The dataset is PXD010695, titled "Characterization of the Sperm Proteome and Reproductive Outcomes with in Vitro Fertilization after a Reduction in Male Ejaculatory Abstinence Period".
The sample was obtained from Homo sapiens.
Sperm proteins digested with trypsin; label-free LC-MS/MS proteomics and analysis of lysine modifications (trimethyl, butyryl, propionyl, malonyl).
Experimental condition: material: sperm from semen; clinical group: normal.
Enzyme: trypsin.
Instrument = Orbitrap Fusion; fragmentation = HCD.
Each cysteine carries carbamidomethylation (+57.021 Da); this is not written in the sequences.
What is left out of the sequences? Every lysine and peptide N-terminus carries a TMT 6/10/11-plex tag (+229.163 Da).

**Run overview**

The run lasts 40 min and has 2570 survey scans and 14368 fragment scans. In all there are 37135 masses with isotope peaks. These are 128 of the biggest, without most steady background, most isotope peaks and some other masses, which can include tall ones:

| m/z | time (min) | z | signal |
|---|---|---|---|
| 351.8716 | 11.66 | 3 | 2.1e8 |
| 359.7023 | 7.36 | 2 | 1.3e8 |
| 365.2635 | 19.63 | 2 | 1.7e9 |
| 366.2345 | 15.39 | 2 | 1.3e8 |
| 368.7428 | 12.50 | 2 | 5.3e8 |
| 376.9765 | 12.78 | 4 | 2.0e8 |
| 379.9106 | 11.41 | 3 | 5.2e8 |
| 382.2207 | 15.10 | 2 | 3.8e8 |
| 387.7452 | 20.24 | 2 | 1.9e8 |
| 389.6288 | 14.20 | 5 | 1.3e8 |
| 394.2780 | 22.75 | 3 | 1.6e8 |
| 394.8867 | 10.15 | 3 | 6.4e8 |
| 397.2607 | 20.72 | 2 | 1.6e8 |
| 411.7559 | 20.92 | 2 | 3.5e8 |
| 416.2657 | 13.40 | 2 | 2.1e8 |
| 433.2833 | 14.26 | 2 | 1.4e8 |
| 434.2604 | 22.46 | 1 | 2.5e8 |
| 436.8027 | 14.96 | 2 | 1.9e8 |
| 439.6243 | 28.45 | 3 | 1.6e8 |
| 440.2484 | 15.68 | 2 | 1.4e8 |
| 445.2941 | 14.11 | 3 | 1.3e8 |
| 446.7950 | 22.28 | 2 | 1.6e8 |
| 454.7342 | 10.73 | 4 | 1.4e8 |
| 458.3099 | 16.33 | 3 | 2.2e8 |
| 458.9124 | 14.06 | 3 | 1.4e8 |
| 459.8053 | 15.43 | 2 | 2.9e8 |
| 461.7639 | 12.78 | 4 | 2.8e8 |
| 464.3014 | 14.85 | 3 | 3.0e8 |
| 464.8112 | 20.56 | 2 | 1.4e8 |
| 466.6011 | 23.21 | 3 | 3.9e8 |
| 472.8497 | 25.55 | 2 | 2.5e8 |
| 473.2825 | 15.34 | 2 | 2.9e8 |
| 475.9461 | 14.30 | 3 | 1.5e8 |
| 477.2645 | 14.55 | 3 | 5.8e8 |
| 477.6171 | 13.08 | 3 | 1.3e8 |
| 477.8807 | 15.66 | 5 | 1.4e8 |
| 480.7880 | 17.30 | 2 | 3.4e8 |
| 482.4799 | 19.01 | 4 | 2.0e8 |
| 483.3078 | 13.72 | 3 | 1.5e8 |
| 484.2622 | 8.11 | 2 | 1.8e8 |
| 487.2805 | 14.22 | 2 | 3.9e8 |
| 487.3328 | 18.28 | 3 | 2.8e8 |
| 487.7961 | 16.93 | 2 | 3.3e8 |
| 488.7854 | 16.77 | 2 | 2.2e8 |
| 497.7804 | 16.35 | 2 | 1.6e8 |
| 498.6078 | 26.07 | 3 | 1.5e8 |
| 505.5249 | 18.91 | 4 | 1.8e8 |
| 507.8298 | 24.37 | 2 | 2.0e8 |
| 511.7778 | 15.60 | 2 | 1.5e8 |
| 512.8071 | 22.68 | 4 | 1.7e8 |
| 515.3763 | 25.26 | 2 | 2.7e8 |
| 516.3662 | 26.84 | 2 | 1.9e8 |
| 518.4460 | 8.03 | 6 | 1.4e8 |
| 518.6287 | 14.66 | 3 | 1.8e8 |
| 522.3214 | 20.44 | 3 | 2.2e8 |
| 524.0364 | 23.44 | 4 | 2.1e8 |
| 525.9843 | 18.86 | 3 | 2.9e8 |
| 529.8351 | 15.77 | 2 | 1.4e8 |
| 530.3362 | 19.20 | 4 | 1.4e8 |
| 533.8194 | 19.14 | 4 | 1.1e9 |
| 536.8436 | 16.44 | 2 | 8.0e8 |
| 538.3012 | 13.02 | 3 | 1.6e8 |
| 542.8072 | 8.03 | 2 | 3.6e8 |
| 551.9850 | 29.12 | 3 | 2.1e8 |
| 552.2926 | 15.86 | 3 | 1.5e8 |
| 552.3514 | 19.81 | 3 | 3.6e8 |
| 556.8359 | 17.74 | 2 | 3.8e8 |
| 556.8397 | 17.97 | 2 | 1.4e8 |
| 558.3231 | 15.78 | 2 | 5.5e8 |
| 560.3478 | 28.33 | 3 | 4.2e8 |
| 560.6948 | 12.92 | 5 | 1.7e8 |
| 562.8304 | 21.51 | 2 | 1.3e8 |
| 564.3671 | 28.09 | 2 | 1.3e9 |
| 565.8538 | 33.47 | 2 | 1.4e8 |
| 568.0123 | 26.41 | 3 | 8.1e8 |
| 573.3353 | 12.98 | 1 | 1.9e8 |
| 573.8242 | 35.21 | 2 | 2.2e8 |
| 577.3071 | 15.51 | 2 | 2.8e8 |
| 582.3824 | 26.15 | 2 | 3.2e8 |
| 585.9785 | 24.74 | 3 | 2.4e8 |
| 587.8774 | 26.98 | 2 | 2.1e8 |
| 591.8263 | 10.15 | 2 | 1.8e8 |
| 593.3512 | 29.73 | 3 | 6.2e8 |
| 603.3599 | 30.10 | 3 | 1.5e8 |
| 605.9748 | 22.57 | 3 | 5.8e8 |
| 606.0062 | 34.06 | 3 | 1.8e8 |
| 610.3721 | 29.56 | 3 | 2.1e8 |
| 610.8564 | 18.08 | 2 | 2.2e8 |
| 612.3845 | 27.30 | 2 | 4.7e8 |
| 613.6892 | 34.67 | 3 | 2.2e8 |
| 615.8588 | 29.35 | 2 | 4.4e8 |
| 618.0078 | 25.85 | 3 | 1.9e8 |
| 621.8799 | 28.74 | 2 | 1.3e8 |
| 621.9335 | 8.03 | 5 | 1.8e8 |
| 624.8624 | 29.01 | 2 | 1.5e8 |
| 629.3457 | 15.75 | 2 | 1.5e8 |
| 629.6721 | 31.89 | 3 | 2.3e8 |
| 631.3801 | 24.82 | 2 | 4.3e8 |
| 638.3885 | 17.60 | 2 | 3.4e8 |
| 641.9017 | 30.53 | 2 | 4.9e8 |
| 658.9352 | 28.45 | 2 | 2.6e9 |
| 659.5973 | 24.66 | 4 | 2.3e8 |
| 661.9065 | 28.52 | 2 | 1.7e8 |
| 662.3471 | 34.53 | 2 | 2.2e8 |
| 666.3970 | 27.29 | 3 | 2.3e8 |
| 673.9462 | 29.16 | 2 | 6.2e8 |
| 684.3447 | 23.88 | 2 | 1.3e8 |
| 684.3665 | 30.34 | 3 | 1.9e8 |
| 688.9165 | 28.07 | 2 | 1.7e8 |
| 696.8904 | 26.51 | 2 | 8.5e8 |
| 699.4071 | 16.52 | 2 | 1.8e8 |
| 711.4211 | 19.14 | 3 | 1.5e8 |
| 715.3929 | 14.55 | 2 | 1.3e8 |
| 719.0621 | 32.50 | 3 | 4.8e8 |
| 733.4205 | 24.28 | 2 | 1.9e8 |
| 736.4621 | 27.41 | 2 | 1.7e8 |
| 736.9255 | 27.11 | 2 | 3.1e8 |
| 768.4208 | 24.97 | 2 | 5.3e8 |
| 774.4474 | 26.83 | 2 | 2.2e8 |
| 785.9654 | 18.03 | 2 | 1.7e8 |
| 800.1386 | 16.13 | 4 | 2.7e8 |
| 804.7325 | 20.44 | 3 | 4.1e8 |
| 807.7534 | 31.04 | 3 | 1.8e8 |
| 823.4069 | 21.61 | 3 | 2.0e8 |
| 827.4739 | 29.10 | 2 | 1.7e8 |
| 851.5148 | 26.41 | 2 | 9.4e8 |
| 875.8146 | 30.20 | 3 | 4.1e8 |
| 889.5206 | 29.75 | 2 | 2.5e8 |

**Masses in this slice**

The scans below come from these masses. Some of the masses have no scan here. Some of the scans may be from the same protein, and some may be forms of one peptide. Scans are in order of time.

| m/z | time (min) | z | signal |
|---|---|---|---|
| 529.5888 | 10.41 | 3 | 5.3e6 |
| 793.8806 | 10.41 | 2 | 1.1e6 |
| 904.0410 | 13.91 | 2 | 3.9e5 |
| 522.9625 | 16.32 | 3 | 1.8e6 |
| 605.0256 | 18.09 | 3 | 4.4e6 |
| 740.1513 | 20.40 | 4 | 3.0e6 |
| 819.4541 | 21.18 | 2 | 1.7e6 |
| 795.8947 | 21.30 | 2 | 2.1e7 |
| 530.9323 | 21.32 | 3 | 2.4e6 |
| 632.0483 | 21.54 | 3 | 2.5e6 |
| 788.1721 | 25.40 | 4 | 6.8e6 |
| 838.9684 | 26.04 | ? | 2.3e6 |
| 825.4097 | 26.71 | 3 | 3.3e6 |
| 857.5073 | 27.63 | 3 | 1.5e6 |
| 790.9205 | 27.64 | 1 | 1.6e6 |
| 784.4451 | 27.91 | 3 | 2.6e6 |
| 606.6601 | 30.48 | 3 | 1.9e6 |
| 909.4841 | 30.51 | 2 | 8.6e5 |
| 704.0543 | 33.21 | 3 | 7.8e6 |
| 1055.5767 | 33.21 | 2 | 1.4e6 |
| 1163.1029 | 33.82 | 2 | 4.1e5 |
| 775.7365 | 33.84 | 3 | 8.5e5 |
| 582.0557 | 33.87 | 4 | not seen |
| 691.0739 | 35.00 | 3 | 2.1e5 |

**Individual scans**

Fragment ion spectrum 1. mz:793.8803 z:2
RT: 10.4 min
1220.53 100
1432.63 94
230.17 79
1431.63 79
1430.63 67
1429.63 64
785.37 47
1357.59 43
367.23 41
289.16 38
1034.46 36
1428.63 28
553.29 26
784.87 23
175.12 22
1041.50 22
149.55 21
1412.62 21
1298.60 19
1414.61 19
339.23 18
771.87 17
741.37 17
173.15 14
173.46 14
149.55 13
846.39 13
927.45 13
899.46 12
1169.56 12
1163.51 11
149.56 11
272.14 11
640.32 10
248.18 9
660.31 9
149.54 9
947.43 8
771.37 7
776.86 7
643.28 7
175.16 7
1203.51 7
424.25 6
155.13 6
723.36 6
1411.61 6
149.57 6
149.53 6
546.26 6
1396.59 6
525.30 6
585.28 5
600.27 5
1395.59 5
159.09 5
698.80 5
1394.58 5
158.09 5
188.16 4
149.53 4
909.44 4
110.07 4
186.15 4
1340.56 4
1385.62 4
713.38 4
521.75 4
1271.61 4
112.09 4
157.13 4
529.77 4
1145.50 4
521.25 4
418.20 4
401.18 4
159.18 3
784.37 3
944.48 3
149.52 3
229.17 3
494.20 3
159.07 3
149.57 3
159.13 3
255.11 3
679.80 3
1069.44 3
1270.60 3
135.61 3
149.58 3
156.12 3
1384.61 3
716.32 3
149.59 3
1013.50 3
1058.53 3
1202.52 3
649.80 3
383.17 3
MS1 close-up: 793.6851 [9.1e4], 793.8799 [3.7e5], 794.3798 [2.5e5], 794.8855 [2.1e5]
Candidate peptides:
  HGESTWNQENR, very strong, 99%
Source protein: Phosphoglycerate mutase 2 (PGAM2, P15259)
Identified fragments: 1220.53 y10, 230.17 tag ion, 785.37 p-NH3++, 367.23 b1, 289.16 y2, 1034.46 y8, 553.29 b3, 784.87 p-H2O++, 175.12 y1, 1041.50 b7, 1298.60 b9, 339.23 a1, 741.37 b5, 846.39 y6, 927.45 b6, 899.46 a6, 1169.56 b8, 1163.51 y9, 272.14 y2-NH3, 640.32 b4, 660.31 y5, 947.43 y7, 643.28 y5-NH3, 1203.51 y10-NH3, 424.25 b2, 723.36 b5-H2O, 546.26 y4, 525.30 a3, 585.28 b8++, 159.09 immonium W, 158.09 y1-NH3, 909.44 b6-H2O, 110.07 immonium H, 713.38 a5, 521.75 b7++ isotope, 1271.61 a9 isotope, 112.09 immonium R-NH3, 1145.50 y9-H2O, 521.25 b7++, 418.20 y3, 401.18 y3-NH3, 1270.60 a9, 1013.50 a7, 1202.52 y10-H2O, 649.80 b9++

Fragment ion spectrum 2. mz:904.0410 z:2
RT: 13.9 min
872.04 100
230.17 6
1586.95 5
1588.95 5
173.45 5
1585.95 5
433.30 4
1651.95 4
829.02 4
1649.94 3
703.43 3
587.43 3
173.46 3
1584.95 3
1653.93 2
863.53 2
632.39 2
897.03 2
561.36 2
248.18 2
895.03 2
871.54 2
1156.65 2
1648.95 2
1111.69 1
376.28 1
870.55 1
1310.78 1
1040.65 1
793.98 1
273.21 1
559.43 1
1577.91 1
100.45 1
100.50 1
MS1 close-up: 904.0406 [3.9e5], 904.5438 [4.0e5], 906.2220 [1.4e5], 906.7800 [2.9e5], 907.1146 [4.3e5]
Candidate peptides:
  KAM(ox)EAVAAQGK, strong, 90%
Source protein: Phosphoglycerate mutase 2 (PGAM2, P15259) (or a close relative)
Identified fragments: 872.04 p-CH4SO++, 230.17 tag ion, 433.30 y2, 703.43 y5, 587.43 b1, 632.39 y4, 561.36 y3, 895.03 p-H2O++, 1156.65 y10-CH4SO, 1111.69 b7-CH4SO, 376.28 y1, 870.55 b4-CH4SO, 1310.78 b9-CH4SO, 1040.65 b6-CH4SO, 559.43 a1

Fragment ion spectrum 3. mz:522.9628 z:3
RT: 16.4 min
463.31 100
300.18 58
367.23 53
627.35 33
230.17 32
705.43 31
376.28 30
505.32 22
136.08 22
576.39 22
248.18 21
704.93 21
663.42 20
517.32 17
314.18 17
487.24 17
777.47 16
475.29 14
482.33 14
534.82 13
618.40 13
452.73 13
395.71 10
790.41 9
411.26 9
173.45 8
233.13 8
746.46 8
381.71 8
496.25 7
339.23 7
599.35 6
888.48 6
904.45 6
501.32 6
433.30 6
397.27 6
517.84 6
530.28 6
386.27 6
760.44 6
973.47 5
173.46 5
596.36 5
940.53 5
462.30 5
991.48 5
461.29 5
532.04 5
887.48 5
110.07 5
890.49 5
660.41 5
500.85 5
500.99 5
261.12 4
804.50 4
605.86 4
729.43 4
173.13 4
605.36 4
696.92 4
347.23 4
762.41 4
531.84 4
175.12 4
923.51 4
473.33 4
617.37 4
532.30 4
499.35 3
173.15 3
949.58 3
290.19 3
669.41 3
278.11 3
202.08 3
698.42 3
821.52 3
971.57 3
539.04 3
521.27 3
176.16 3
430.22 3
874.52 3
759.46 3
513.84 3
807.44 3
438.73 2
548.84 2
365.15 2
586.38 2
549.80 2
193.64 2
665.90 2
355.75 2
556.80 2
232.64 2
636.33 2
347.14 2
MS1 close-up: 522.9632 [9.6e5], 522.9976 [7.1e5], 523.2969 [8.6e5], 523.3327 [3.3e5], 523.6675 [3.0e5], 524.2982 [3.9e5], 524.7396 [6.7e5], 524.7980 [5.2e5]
Candidate peptides:
  HPYYNSISK, very strong, 99%
Source protein: Phosphoglycerate mutase 2 (PGAM2, P15259)
Identified fragments: 463.31 y2, 367.23 b1, 627.35 b3, 230.17 tag ion, 376.28 y1, 136.08 immonium Y, 576.39 y3, 663.42 y4, 314.18 b3++, 487.24 b6-H2O++, 777.47 y5, 452.73 b5++, 395.71 b4++, 790.41 b4, 233.13 PY-CO internal, 496.25 b6++, 339.23 a1, 599.35 a3, 904.45 b5, 760.44 y5-NH3, 973.47 b6-H2O, 940.53 y6, 991.48 b6, 110.07 immonium H, 261.12 PY internal, 762.41 a4, 923.51 y6-NH3, 278.11 YN internal, 202.08 NS internal, 759.46 y5-H2O, 365.15 YNS internal, 232.64 b2++, 347.14 YNS-H2O internal
Likely co-fragmented peptide: RLPPQQIEK, charge 3, m/z 523.00; its peaks: 499.35 b2, 505.32 y2, 618.40 y3, 746.46 y4, 821.52 b5, 874.52 y5, 949.58 b6, 971.57 y6

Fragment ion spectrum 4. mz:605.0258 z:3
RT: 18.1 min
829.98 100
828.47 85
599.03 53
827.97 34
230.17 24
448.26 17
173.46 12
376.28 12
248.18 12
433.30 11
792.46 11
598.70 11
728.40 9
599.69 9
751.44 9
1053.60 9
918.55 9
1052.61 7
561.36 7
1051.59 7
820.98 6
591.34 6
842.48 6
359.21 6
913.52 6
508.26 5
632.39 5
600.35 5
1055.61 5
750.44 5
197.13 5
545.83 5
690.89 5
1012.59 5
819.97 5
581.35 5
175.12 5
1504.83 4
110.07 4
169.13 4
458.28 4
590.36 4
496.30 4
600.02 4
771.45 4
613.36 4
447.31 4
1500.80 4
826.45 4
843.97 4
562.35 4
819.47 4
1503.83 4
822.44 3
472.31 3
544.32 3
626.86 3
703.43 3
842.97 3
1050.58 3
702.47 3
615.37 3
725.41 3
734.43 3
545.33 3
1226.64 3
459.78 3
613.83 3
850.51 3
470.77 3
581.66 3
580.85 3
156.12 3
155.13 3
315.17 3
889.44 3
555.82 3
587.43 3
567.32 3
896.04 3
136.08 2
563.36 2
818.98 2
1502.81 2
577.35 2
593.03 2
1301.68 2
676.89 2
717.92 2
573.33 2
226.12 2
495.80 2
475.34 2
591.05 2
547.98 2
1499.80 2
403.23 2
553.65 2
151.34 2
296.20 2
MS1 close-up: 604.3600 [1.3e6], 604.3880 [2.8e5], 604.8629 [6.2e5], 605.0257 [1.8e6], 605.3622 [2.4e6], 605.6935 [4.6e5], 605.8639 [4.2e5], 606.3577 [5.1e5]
Candidate peptides: no reliable match

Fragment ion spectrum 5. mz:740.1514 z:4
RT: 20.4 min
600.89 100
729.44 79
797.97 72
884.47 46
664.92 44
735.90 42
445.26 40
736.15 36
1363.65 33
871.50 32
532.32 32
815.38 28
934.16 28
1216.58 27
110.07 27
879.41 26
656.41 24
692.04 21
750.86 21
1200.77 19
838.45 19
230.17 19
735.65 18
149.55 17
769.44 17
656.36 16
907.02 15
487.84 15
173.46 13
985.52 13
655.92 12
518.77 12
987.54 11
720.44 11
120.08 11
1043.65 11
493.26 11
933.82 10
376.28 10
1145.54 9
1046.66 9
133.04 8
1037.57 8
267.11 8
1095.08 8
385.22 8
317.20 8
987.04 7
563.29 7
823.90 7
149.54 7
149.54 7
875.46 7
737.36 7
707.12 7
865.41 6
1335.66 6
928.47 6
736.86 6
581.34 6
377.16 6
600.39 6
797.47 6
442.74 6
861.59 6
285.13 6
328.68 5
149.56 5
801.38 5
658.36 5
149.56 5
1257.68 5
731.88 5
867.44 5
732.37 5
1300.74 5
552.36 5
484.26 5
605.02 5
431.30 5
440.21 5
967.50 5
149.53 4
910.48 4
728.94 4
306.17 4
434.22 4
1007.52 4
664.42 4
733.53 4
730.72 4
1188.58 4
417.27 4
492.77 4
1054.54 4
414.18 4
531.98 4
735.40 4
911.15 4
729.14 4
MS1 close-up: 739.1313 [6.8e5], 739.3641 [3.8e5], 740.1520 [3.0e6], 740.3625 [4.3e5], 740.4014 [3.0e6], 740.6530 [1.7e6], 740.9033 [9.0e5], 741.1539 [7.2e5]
Candidate peptides:
  SQPNLDTCAFHEQPELQKK, very strong, 99%
Source protein: Cystatin-S (CST4, P01036) (or a close relative)
Identified fragments: 600.89 y6++, 729.44 y8++, 797.97 y9++, 884.47 b6, 664.92 y7++, 735.90 p-NH3++++, 445.26 b2, 736.15 p-NH3++++ isotope, 1363.65 b10, 871.50 y10++, 532.32 y9+++, 815.38 b12++, 1216.58 b9, 110.07 immonium H, 879.41 b13++, 656.41 y7-NH3++, 692.04 y13+++, 750.86 b11++, 1200.77 y6, 838.45 y17+++, 230.17 tag ion, 735.65 p-H2O++++, 769.44 b5, 656.36 b4, 907.02 y11++, 487.84 y4++, 985.52 b7, 655.92 y7-H2O++, 987.54 y12++ isotope, 720.44 y8-H2O++, 120.08 immonium F, 376.28 y1, 1145.54 b8, 133.04 immonium C(cam), 1037.57 y13++, 267.11 HE internal, 1095.08 y14++, 317.20 b1, 987.04 y12++, 1335.66 a10, 581.34 y10+++, 861.59 y3, 285.13 FH internal, 658.36 y12+++, 867.44 b6-NH3, 552.36 y5++, 605.02 y11+++, 431.30 y3++, 440.21 PNLD internal, 967.50 b7-H2O, 733.53 y2, 1188.58 a9, 417.27 a2, 414.18 FHE internal

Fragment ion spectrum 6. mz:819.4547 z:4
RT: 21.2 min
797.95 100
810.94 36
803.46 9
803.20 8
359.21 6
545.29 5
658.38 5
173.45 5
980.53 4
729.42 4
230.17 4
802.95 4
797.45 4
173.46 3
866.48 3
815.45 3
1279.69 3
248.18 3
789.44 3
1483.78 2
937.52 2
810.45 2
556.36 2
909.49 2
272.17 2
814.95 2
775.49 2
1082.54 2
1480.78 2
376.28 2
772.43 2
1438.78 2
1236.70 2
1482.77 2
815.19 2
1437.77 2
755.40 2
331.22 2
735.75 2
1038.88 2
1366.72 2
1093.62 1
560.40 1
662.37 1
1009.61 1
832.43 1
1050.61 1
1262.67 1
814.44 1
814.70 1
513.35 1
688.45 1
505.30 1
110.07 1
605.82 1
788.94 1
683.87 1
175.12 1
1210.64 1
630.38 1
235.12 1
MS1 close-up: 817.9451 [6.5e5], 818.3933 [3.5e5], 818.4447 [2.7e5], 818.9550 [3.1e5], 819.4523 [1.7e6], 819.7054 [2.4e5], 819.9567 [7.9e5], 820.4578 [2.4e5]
Candidate peptides:
  TSNKPLM(ox)IIHHLDECPHSQALK at M+2, strong, 90%
Source protein: Anterior gradient protein 2 homolog (AGR2, O95994)
Identified fragments: 803.46 p-CH4SO++++ 2nd isotope, 803.20 p-CH4SO++++ isotope, 230.17 tag ion, 802.95 p-CH4SO++++, 815.45 p-NH3++++ 3rd isotope, 814.95 p-NH3++++ isotope, 775.49 y5, 376.28 y1, 815.19 p-NH3++++ 2nd isotope, 755.40 b15+++, 331.22 b1, 560.40 y3, 1009.61 y7, 832.43 y12++, 814.44 p-H2O++++, 814.70 p-NH3++++, 688.45 y4, 505.30 y7++, 110.07 immonium H

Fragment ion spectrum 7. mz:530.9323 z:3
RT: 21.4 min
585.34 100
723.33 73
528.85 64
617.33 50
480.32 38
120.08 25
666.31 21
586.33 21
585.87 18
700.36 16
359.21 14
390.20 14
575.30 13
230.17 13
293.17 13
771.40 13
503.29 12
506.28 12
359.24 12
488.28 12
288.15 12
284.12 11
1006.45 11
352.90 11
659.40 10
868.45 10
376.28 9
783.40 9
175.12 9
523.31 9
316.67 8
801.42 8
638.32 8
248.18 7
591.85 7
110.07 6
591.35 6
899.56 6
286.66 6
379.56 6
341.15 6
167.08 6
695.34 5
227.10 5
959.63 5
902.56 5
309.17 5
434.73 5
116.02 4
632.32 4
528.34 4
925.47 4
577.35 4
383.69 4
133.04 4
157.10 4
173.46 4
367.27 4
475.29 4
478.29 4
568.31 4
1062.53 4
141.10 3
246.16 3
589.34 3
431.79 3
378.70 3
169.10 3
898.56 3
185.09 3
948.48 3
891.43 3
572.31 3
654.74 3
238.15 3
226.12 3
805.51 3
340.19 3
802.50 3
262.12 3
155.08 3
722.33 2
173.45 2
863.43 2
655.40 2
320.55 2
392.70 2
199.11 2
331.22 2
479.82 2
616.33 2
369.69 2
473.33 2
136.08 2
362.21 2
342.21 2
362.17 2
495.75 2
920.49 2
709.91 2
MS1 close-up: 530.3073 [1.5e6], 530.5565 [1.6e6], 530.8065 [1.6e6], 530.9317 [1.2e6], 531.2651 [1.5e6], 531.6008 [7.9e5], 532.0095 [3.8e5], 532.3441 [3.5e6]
Candidate peptides:
  EFCGPADPEIAR, very strong, 99%
Source protein: Nucleoside diphosphate kinase homolog 7 (NME7, Q9Y5B8)
Identified fragments: 585.34 y5, 723.33 b4, 120.08 immonium F, 666.31 b3, 700.36 y6, 359.21 b1, 230.17 tag ion, 293.17 y5++, 771.40 y7, 506.28 b2, 359.24 y3, 488.28 y4, 284.12 PAD internal, 1006.45 b7, 868.45 y8, 175.12 y1, 638.32 a3, 341.15 GPAD internal, 695.34 a4, 227.10 PE internal, 434.73 y8++, 925.47 y9, 133.04 immonium C(cam), 478.29 a2, 568.31 y5-NH3, 141.10 PA-CO internal, 246.16 y2, 169.10 PA internal, 891.43 b6, 226.12 GPA internal, 340.19 PEI internal, 155.08 GP internal, 863.43 a6, 199.11 PE-CO internal, 331.22 a1, 342.21 y3-NH3
Likely co-fragmented peptide: CLNPSFNPPEKK, charge 4, m/z 530.31; its peaks: 376.28 y1, 503.29 b2, 617.33 b3, 801.42 b5, 948.48 b6, 959.63 y4, 1062.53 b7

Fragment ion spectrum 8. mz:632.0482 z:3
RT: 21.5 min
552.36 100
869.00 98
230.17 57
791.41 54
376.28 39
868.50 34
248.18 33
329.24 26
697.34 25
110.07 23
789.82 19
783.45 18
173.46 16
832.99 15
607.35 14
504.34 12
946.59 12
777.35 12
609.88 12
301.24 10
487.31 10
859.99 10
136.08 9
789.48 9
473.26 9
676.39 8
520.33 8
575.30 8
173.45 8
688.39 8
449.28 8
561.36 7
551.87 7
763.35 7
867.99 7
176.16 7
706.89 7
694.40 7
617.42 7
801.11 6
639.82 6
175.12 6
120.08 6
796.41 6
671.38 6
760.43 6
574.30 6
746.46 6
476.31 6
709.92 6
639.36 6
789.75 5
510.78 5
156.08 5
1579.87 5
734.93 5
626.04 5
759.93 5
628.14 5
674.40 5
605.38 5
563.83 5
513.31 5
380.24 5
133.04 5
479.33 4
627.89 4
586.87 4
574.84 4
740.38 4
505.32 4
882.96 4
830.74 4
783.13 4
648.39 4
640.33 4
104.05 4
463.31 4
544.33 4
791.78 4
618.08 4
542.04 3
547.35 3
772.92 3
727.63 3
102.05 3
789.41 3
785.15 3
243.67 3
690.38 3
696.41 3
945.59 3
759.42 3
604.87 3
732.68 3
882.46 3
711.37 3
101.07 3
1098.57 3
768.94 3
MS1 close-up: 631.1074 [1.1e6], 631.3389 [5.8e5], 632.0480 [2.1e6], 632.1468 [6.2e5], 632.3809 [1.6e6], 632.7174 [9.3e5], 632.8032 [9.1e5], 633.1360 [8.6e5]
Candidate peptides:
  VFAEN(deam)KEIQK, very strong, 99%
Source protein: Anterior gradient protein 2 homolog (AGR2, O95994)
Identified fragments: 552.36 y5++, 230.17 tag ion, 791.41 b5, 376.28 y1, 329.24 b1, 783.45 y9++, 504.34 y2, 609.88 y6++, 301.24 a1, 487.31 y2-NH3, 676.39 b4, 617.42 y3, 120.08 immonium F, 746.46 y4, 476.31 b2, 709.92 y8++, 639.36 b7++, 626.04 p-H2O+++, 759.93 b9++, 674.40 y7++, 574.84 b6++, 648.39 a4, 547.35 b3, 102.05 immonium E, 101.07 immonium Q

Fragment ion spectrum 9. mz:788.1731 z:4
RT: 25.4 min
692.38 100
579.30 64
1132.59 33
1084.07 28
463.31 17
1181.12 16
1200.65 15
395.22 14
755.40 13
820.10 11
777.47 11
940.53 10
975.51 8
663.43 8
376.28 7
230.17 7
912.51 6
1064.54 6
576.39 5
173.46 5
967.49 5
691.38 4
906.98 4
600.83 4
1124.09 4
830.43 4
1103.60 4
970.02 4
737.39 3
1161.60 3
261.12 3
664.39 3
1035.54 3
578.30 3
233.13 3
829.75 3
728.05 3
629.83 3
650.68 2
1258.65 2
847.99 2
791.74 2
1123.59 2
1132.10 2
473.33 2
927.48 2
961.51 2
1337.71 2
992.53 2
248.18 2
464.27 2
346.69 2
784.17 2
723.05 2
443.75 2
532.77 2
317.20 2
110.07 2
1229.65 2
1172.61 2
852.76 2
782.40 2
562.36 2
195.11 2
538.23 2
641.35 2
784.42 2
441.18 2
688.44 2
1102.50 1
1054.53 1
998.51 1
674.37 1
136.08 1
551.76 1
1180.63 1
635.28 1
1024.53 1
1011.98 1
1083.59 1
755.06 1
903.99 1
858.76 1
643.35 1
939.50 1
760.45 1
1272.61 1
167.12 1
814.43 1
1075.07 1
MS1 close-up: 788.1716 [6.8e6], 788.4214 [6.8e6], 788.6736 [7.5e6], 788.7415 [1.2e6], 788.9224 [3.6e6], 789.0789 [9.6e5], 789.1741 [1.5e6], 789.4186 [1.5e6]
Relative to scan 3, the neutral mass is about 1582.80 Da heavier. Recurring here: that scan's y1, y2, y3, y4, y5 and y6.
Candidate peptides:
  SFDIPPPPMDEKHPYYNSISK, very strong, 99%
Source protein: Phosphoglycerate mutase 2 (PGAM2, P15259)
Identified fragments: 692.38 b4, 579.30 b3, 1132.59 y15++, 1084.07 y14++, 463.31 y2, 1181.12 y16++, 1200.65 y8, 755.40 y15+++, 820.10 y17+++, 777.47 y5, 940.53 y6, 975.51 b13++, 663.43 y4, 376.28 y1, 230.17 tag ion, 912.51 y11++, 576.39 y3, 967.49 PMDEKH internal, 906.98 b12++, 600.83 y8++, 1124.09 y15-NH3++, 830.43 PMDEK internal, 1103.60 y7, 970.02 y12++, 737.39 b15+++, 261.12 PY internal, 664.39 a4, 1035.54 y13++, 233.13 PY-CO internal, 829.75 b17+++, 650.68 b13+++, 847.99 y10++, 791.74 b16+++, 1123.59 y15-H2O++, 927.48 PPMDEK internal, 961.51 y12-NH3++, 1337.71 y9, 464.27 b2, 723.05 y14+++, 317.20 b1, 110.07 immonium H, 1229.65 y17++, 1172.61 y16-NH3++, 195.11 PP internal, 538.23 PYYN internal, 441.18 YYN internal, 674.37 b4-H2O, 136.08 immonium Y, 635.28 PPPPMD internal, 903.99 y11-NH3++, 858.76 b18+++, 167.12 PP-CO internal, 1075.07 y14-H2O++
Likely co-fragmented peptide: GPCVSENELGVGGTSQWK, charge 3, m/z 788.41; its peaks: 562.36 y2, 643.35 b4, 992.53 y7, 1102.50 b8, 1272.61 b10

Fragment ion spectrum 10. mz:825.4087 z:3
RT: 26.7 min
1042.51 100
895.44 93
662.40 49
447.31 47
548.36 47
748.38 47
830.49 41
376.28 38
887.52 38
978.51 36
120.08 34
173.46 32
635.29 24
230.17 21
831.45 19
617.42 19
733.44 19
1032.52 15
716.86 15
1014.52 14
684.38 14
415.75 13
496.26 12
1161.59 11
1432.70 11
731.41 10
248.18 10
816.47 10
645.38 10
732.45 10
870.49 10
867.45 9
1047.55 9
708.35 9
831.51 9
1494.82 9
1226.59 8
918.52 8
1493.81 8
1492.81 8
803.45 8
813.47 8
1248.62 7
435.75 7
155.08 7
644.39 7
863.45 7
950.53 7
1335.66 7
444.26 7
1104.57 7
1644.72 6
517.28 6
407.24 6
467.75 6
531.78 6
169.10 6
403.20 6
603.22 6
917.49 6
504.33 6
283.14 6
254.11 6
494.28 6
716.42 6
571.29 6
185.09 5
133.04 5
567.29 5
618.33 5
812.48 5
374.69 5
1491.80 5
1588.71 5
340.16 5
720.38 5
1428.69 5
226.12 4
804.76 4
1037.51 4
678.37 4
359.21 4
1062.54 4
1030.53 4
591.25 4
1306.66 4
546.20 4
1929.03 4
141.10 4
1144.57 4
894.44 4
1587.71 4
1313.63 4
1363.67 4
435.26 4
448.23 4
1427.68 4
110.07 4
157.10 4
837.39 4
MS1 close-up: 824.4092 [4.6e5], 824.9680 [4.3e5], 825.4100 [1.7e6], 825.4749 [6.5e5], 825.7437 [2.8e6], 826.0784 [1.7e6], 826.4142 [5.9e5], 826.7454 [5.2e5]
Candidate peptides:
  EM(ox)ELFFPSSGGCGPANTAK, very strong, 99%
Source protein: Nucleoside diphosphate kinase homolog 7 (NME7, Q9Y5B8)
Identified fragments: 1042.51 b6, 895.44 b5, 662.40 y4, 447.31 y2, 548.36 y3, 748.38 b4, 830.49 y6, 376.28 y1, 887.52 y7, 978.51 b6-CH4SO, 120.08 immonium F, 635.29 b3, 230.17 tag ion, 831.45 b5-CH4SO, 733.44 y5, 716.86 y13++, 1014.52 a6, 684.38 b4-CH4SO, 415.75 y6++, 1161.59 y10, 1432.70 y13, 645.38 y4-NH3, 870.49 y7-NH3, 867.45 a5, 1047.55 y8, 708.35 y13-NH3++, 1226.59 b8, 813.47 y6-NH3, 1248.62 y11, 435.75 y7-NH3++, 155.08 GP internal, 644.39 y4-H2O, 1335.66 y12, 444.26 y7++, 1104.57 y9, 1644.72 b13, 407.24 y6-NH3++, 169.10 PA internal, 283.14 PAN internal, 716.42 y5-NH3, 571.29 b3-CH4SO, 185.09 PS internal, 133.04 immonium C(cam), 812.48 y6-H2O, 1588.71 b12 isotope, 340.16 GPAN internal, 720.38 a4, 1428.69 b11 isotope, 226.12 GPA internal, 359.21 b1, 1030.53 y8-NH3, 1306.66 b10-CH4SO, 546.20 PSSGGC internal, 141.10 PA-CO internal, 1144.57 y10-NH3, 1587.71 b12, 1313.63 b9, 1363.67 b11-CH4SO, 435.26 y7-H2O++, 1427.68 b11, 157.10 PS-CO internal

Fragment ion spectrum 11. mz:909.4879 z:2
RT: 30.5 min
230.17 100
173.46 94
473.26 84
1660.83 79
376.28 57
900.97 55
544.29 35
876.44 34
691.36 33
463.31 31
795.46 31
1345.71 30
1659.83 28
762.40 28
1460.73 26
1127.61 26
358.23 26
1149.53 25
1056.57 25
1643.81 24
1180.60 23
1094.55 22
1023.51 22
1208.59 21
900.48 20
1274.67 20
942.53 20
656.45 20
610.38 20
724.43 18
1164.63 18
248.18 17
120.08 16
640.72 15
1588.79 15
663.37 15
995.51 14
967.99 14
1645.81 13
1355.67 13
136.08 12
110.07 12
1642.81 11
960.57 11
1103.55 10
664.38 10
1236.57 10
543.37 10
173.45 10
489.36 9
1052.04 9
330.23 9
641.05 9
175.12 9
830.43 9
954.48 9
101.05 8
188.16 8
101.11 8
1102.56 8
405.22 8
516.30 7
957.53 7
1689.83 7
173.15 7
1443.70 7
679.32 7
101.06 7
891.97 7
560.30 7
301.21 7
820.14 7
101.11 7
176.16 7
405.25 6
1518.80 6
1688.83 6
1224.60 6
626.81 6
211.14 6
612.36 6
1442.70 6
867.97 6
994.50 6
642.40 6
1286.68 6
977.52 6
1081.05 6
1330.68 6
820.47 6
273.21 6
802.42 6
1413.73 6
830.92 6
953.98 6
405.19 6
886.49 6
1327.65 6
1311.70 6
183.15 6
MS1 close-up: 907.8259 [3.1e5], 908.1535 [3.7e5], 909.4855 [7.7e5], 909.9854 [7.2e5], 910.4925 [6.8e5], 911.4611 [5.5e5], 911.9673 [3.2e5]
Candidate peptides:
  QDAFANFANFSK, very strong, 99%
Source protein: Clathrin interactor 1 (CLINT1, Q14677)
Identified fragments: 230.17 tag ion, 473.26 b2, 376.28 y1, 900.97 p-NH3++, 544.29 b3, 876.44 b6, 691.36 b4, 463.31 y2, 795.46 y5, 1345.71 y10, 762.40 b5, 1460.73 y11, 1127.61 y8, 358.23 b1, 1056.57 y7, 1180.60 a9, 1094.55 b8, 1023.51 b7, 1208.59 b9, 900.48 p-H2O++, 1274.67 y9, 942.53 y6, 610.38 y3, 724.43 y4, 120.08 immonium F, 663.37 a4, 995.51 a7, 1355.67 b10, 330.23 a1, 516.30 a3, 1443.70 y11-NH3, 1442.70 b11

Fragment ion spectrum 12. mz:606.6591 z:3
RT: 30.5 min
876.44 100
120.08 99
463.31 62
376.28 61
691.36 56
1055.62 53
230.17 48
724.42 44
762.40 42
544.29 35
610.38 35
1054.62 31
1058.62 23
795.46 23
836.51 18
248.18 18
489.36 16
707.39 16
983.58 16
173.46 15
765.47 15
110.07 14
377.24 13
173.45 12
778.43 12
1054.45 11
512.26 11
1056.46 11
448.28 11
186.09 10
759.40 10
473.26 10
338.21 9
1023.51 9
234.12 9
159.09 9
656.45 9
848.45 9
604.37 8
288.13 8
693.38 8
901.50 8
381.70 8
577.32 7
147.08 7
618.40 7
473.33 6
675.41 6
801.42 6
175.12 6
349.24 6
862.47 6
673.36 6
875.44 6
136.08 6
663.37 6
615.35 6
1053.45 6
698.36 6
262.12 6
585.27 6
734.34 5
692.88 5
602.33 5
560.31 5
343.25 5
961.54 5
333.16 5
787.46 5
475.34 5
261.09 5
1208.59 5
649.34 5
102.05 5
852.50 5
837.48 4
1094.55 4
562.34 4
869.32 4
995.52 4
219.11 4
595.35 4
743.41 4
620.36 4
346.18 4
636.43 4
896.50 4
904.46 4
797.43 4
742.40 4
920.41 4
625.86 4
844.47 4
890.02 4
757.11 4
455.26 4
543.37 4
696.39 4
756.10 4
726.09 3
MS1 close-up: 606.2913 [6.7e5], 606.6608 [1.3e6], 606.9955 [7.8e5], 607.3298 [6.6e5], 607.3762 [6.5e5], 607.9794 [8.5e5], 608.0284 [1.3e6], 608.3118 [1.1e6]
The same neutral mass as scan 11, in a different charge state and at about the same time. Recurring here: scan 11's b7, b8, b9, y1, y2, y3, y4 and y5.
Candidate peptides:
  QDAFANFANFSK, very strong, 99%
Source protein: Clathrin interactor 1 (CLINT1, Q14677)
Identified fragments: 876.44 b6, 120.08 immonium F, 463.31 y2, 376.28 y1, 691.36 b4, 230.17 tag ion, 724.42 y4, 762.40 b5, 544.29 b3, 610.38 y3, 795.46 y5, 707.39 y4-NH3, 778.43 y5-NH3, 186.09 AN internal, 473.26 b2, 1023.51 b7, 234.12 NF-CO internal, 848.45 a6, 673.36 y10++, 663.37 a4, 262.12 NF internal, 333.16 FAN internal, 1208.59 b9, 1094.55 b8, 995.52 a7, 219.11 AF internal

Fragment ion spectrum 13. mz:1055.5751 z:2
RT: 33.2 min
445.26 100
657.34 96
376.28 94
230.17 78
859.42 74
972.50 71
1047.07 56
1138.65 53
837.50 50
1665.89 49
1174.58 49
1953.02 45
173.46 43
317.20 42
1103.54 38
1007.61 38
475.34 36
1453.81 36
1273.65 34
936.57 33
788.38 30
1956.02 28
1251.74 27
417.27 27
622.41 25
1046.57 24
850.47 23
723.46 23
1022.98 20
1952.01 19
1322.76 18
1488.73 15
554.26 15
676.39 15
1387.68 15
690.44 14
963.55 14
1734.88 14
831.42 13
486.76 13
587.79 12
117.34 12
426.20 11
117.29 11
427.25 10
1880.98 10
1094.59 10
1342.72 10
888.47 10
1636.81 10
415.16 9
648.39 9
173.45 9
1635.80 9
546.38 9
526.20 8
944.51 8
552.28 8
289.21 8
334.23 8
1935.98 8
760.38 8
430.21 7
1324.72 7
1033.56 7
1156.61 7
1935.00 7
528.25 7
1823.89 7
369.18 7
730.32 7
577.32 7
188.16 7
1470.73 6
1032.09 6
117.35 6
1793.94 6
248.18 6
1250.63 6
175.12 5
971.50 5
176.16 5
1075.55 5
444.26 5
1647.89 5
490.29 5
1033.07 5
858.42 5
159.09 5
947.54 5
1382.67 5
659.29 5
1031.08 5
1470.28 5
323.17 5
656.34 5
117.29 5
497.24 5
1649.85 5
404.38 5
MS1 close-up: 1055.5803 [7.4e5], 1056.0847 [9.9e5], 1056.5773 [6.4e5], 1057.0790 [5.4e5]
Candidate peptides:
  SQPDMAIMAVNTFVK, very strong, 99%
Source protein: AP-1 complex subunit beta-1 (AP1B1, Q10567)
Identified fragments: 445.26 b2, 657.34 b4, 376.28 y1, 230.17 tag ion, 859.42 b6, 972.50 b7, 1047.07 p-NH3++, 1138.65 y8, 837.50 y5, 1665.89 y13, 1174.58 b9, 317.20 b1, 1103.54 b8, 1007.61 y7, 475.34 y2, 1453.81 y11, 1273.65 b10, 936.57 y6, 788.38 b5, 1251.74 y9, 417.27 a2, 622.41 y3, 1046.57 p-H2O++, 723.46 y4, 1488.73 b12, 1387.68 b11, 1734.88 b14, 831.42 a6, 427.25 b2-H2O, 888.47 y14-H2O++, 1636.81 b13 isotope, 415.16 PDMA internal, 1635.80 b13, 944.51 a7, 289.21 a1, 760.38 a5, 528.25 PDMAI internal, 1470.73 b12-H2O, 1793.94 y14, 1075.55 a8, 1647.89 y13-H2O, 659.29 PDMAIM internal

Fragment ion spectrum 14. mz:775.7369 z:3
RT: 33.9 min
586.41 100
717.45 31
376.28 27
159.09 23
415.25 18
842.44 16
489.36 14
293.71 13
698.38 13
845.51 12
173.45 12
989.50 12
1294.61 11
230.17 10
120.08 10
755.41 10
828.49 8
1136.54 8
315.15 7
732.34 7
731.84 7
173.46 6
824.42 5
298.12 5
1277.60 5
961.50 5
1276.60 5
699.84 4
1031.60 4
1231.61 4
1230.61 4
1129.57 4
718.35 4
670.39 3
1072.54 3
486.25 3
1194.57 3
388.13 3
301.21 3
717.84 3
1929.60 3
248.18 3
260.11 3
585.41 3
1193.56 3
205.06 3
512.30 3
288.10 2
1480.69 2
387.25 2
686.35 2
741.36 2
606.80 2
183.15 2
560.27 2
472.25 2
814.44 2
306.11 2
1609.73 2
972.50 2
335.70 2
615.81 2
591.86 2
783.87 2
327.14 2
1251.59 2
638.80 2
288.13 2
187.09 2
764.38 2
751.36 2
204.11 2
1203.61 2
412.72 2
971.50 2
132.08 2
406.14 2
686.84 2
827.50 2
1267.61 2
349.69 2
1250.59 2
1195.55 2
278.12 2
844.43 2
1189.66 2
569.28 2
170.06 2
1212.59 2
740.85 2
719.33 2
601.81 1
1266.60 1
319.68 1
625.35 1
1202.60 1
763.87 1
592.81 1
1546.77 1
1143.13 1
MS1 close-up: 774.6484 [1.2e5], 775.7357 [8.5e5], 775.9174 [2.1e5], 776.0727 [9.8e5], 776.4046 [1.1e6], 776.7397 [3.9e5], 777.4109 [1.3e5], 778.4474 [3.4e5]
Candidate peptides:
  ANPWGSFM(ox)GTWQMPLK, very strong, 99%
Source protein: Protein Flattop (CFAP126, Q5VTH2)
Identified fragments: 586.41 y3, 717.45 y4, 376.28 y1, 159.09 immonium W, 415.25 b2, 842.44 b6, 489.36 y2, 293.71 y3++, 698.38 b4, 845.51 y5, 989.50 b7, 1294.61 b10, 230.17 tag ion, 120.08 immonium F, 755.41 b5, 828.49 y5-NH3, 1136.54 b8, 315.15 WQ internal, 824.42 b6-H2O, 1277.60 b10-H2O isotope, 961.50 a7, 1276.60 b10-H2O, 1031.60 y6, 1231.61 b10-CH4SO isotope, 1230.61 b10-CH4SO, 1129.57 b9-CH4SO, 670.39 a4, 1072.54 b8-CH4SO, 1194.57 b9 isotope, 301.21 b1, 260.11 QM internal, 1193.56 b9, 205.06 M(ox)G internal, 512.30 b3, 288.10 M(ox)GT-H2O internal, 1480.69 b11, 387.25 a2, 814.44 a6, 306.11 M(ox)GT internal, 972.50 b7-H2O isotope, 288.13 TW internal, 971.50 b7-H2O, 1189.66 y8

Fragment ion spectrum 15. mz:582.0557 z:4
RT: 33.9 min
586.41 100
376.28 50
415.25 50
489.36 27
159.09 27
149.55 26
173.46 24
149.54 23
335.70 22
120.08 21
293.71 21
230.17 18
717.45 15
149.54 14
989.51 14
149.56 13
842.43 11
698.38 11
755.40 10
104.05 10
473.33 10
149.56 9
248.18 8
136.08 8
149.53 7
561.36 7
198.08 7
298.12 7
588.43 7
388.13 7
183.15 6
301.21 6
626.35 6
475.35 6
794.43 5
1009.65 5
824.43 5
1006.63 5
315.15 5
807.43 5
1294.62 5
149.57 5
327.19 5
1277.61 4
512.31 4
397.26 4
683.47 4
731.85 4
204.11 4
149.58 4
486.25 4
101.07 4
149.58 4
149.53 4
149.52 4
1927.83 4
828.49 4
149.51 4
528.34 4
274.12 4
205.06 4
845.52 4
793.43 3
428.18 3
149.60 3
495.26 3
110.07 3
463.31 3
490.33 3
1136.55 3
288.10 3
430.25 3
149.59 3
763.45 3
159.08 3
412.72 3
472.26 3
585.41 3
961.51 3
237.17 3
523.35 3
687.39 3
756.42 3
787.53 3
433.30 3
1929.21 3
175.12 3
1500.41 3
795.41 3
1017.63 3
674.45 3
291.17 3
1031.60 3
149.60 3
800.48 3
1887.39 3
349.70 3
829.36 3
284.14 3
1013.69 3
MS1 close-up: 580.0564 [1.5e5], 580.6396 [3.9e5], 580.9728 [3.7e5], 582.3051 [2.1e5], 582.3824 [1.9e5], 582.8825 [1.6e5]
Same neutral mass as scan 14, in a different charge state and at about the same time. Shared peaks include that scan's b10, y1, y2, y3, y3++, y4, y5 and y6.
Candidate peptides:
  ANPWGSFM(ox)GTWQMPLK, very strong, 99%
Source protein: Protein Flattop (CFAP126, Q5VTH2)
Identified fragments: 586.41 y3, 376.28 y1, 415.25 b2, 489.36 y2, 159.09 immonium W, 120.08 immonium F, 293.71 y3++, 230.17 tag ion, 717.45 y4, 989.51 b7, 842.43 b6, 698.38 b4, 755.40 b5, 104.05 immonium M, 301.21 b1, 824.43 b6-H2O, 315.15 WQ internal, 1294.62 b10, 512.31 b3, 101.07 immonium Q, 828.49 y5-NH3, 205.06 M(ox)G internal, 845.52 y5, 1136.55 b8, 159.08 GT internal, 961.51 a7, 1031.60 y6, 284.14 PW internal

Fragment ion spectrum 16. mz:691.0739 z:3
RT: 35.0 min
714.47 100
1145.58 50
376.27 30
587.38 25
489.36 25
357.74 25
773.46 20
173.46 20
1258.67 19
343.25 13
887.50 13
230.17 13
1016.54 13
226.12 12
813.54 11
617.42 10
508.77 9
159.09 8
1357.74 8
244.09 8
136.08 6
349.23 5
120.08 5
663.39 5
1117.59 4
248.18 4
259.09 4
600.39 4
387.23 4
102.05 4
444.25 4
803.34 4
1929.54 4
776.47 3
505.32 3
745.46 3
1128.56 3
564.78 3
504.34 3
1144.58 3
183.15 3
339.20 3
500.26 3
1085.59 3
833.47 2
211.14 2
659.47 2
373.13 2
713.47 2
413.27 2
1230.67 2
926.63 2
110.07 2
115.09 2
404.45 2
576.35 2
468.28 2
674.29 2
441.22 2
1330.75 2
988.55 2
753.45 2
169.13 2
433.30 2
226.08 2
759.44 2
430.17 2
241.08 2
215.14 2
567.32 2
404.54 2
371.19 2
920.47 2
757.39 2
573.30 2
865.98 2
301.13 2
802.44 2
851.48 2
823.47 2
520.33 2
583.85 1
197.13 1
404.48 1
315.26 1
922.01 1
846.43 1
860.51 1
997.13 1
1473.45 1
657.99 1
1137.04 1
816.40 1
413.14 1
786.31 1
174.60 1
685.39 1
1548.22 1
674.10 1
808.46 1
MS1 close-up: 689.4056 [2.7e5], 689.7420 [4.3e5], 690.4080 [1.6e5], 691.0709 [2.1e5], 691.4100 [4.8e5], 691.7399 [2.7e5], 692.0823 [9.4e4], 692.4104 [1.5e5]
Candidate peptides:
  LPFWNEEIVPQIK, very strong, 99%
Source protein: Phosphoglycerate mutase 2 (PGAM2, P15259) (or a close relative)
Identified fragments: 714.47 y4, 1145.58 b7, 376.27 y1, 587.38 b3, 489.36 y2, 357.74 y4++, 773.46 b4, 1258.67 b8, 343.25 b1, 887.50 b5, 230.17 tag ion, 1016.54 b6, 226.12 PQ internal, 813.54 y5, 617.42 y3, 159.09 immonium W, 1357.74 b9, 244.09 NE internal, 349.23 y4-NH3++, 120.08 immonium F, 1117.59 a7, 259.09 EE internal, 600.39 y3-NH3, 102.05 immonium E, 803.34 PFWNEE internal, 745.46 a4, 1128.56 b7-NH3, 339.20 PQI internal, 373.13 NEE internal, 1230.67 a8, 926.63 y6, 674.29 PFWNE internal, 988.55 a6, 169.13 VP-CO internal, 226.08 NE-H2O internal, 430.17 WNE internal, 241.08 EE-H2O internal, 301.13 WN internal, 583.85 y8-H2O++, 197.13 VP internal, 315.26 a1

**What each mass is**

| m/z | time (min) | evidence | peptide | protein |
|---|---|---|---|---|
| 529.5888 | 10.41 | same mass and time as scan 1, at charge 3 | HGESTWNQENR | PGAM2 |
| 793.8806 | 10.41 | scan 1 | HGESTWNQENR | PGAM2 |
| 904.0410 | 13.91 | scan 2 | KAM(ox)EAVAAQGK | PGAM2 (or a close relative) |
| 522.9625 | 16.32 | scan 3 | HPYYNSISK | PGAM2 |
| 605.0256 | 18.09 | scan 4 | unknown | - |
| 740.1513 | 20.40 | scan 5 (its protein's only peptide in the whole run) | SQPNLDTCAFHEQPELQKK | CST4 (or a close relative) (rests on one peptide) |
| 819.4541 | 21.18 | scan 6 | TSNKPLM(ox)IIHHLDECPHSQALK at M+2 | AGR2 |
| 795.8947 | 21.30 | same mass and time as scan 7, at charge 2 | EFCGPADPEIAR | NME7 |
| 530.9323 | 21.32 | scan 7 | EFCGPADPEIAR | NME7 |
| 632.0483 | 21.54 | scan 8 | VFAEN(deam)KEIQK | AGR2 |
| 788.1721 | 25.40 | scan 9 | SFDIPPPPMDEKHPYYNSISK | PGAM2 |
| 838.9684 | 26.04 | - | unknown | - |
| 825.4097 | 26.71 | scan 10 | EM(ox)ELFFPSSGGCGPANTAK | NME7 |
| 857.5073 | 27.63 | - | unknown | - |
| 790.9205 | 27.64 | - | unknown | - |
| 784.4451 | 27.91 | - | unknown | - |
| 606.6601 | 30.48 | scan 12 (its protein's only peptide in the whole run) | QDAFANFANFSK | CLINT1 (rests on one peptide) |
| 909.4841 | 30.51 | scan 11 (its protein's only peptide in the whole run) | QDAFANFANFSK | CLINT1 (rests on one peptide) |
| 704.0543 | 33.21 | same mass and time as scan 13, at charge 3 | SQPDMAIMAVNTFVK | AP1B1 |
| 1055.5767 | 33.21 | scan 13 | SQPDMAIMAVNTFVK | AP1B1 |
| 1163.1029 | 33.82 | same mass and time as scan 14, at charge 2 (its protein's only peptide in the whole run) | ANPWGSFM(ox)GTWQMPLK | CFAP126 (rests on one peptide) |
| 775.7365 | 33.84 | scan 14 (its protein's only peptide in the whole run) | ANPWGSFM(ox)GTWQMPLK | CFAP126 (rests on one peptide) |
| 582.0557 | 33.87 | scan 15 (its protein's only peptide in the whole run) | ANPWGSFM(ox)GTWQMPLK | CFAP126 (rests on one peptide) |
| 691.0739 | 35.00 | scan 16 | LPFWNEEIVPQIK | PGAM2 (or a close relative) |

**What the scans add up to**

- Scans 1, 2, 3, 9 and 16: 5 peptides of Phosphoglycerate mutase 2 (PGAM2, P15259). These scans cover residues 11-21, 118-138, 164-176 and 241-251 of its 253 residues. 2 of the peptides could also come from a close relative.
- Scans 6 and 8: 2 peptides of Anterior gradient protein 2 homolog (AGR2, O95994). These scans cover residues 67-88 and 90-99 of its 175 residues.
- Scans 7 and 10: 2 peptides of Nucleoside diphosphate kinase homolog 7 (NME7, Q9Y5B8). These scans cover residues 217-235 and 323-334 of its 376 residues.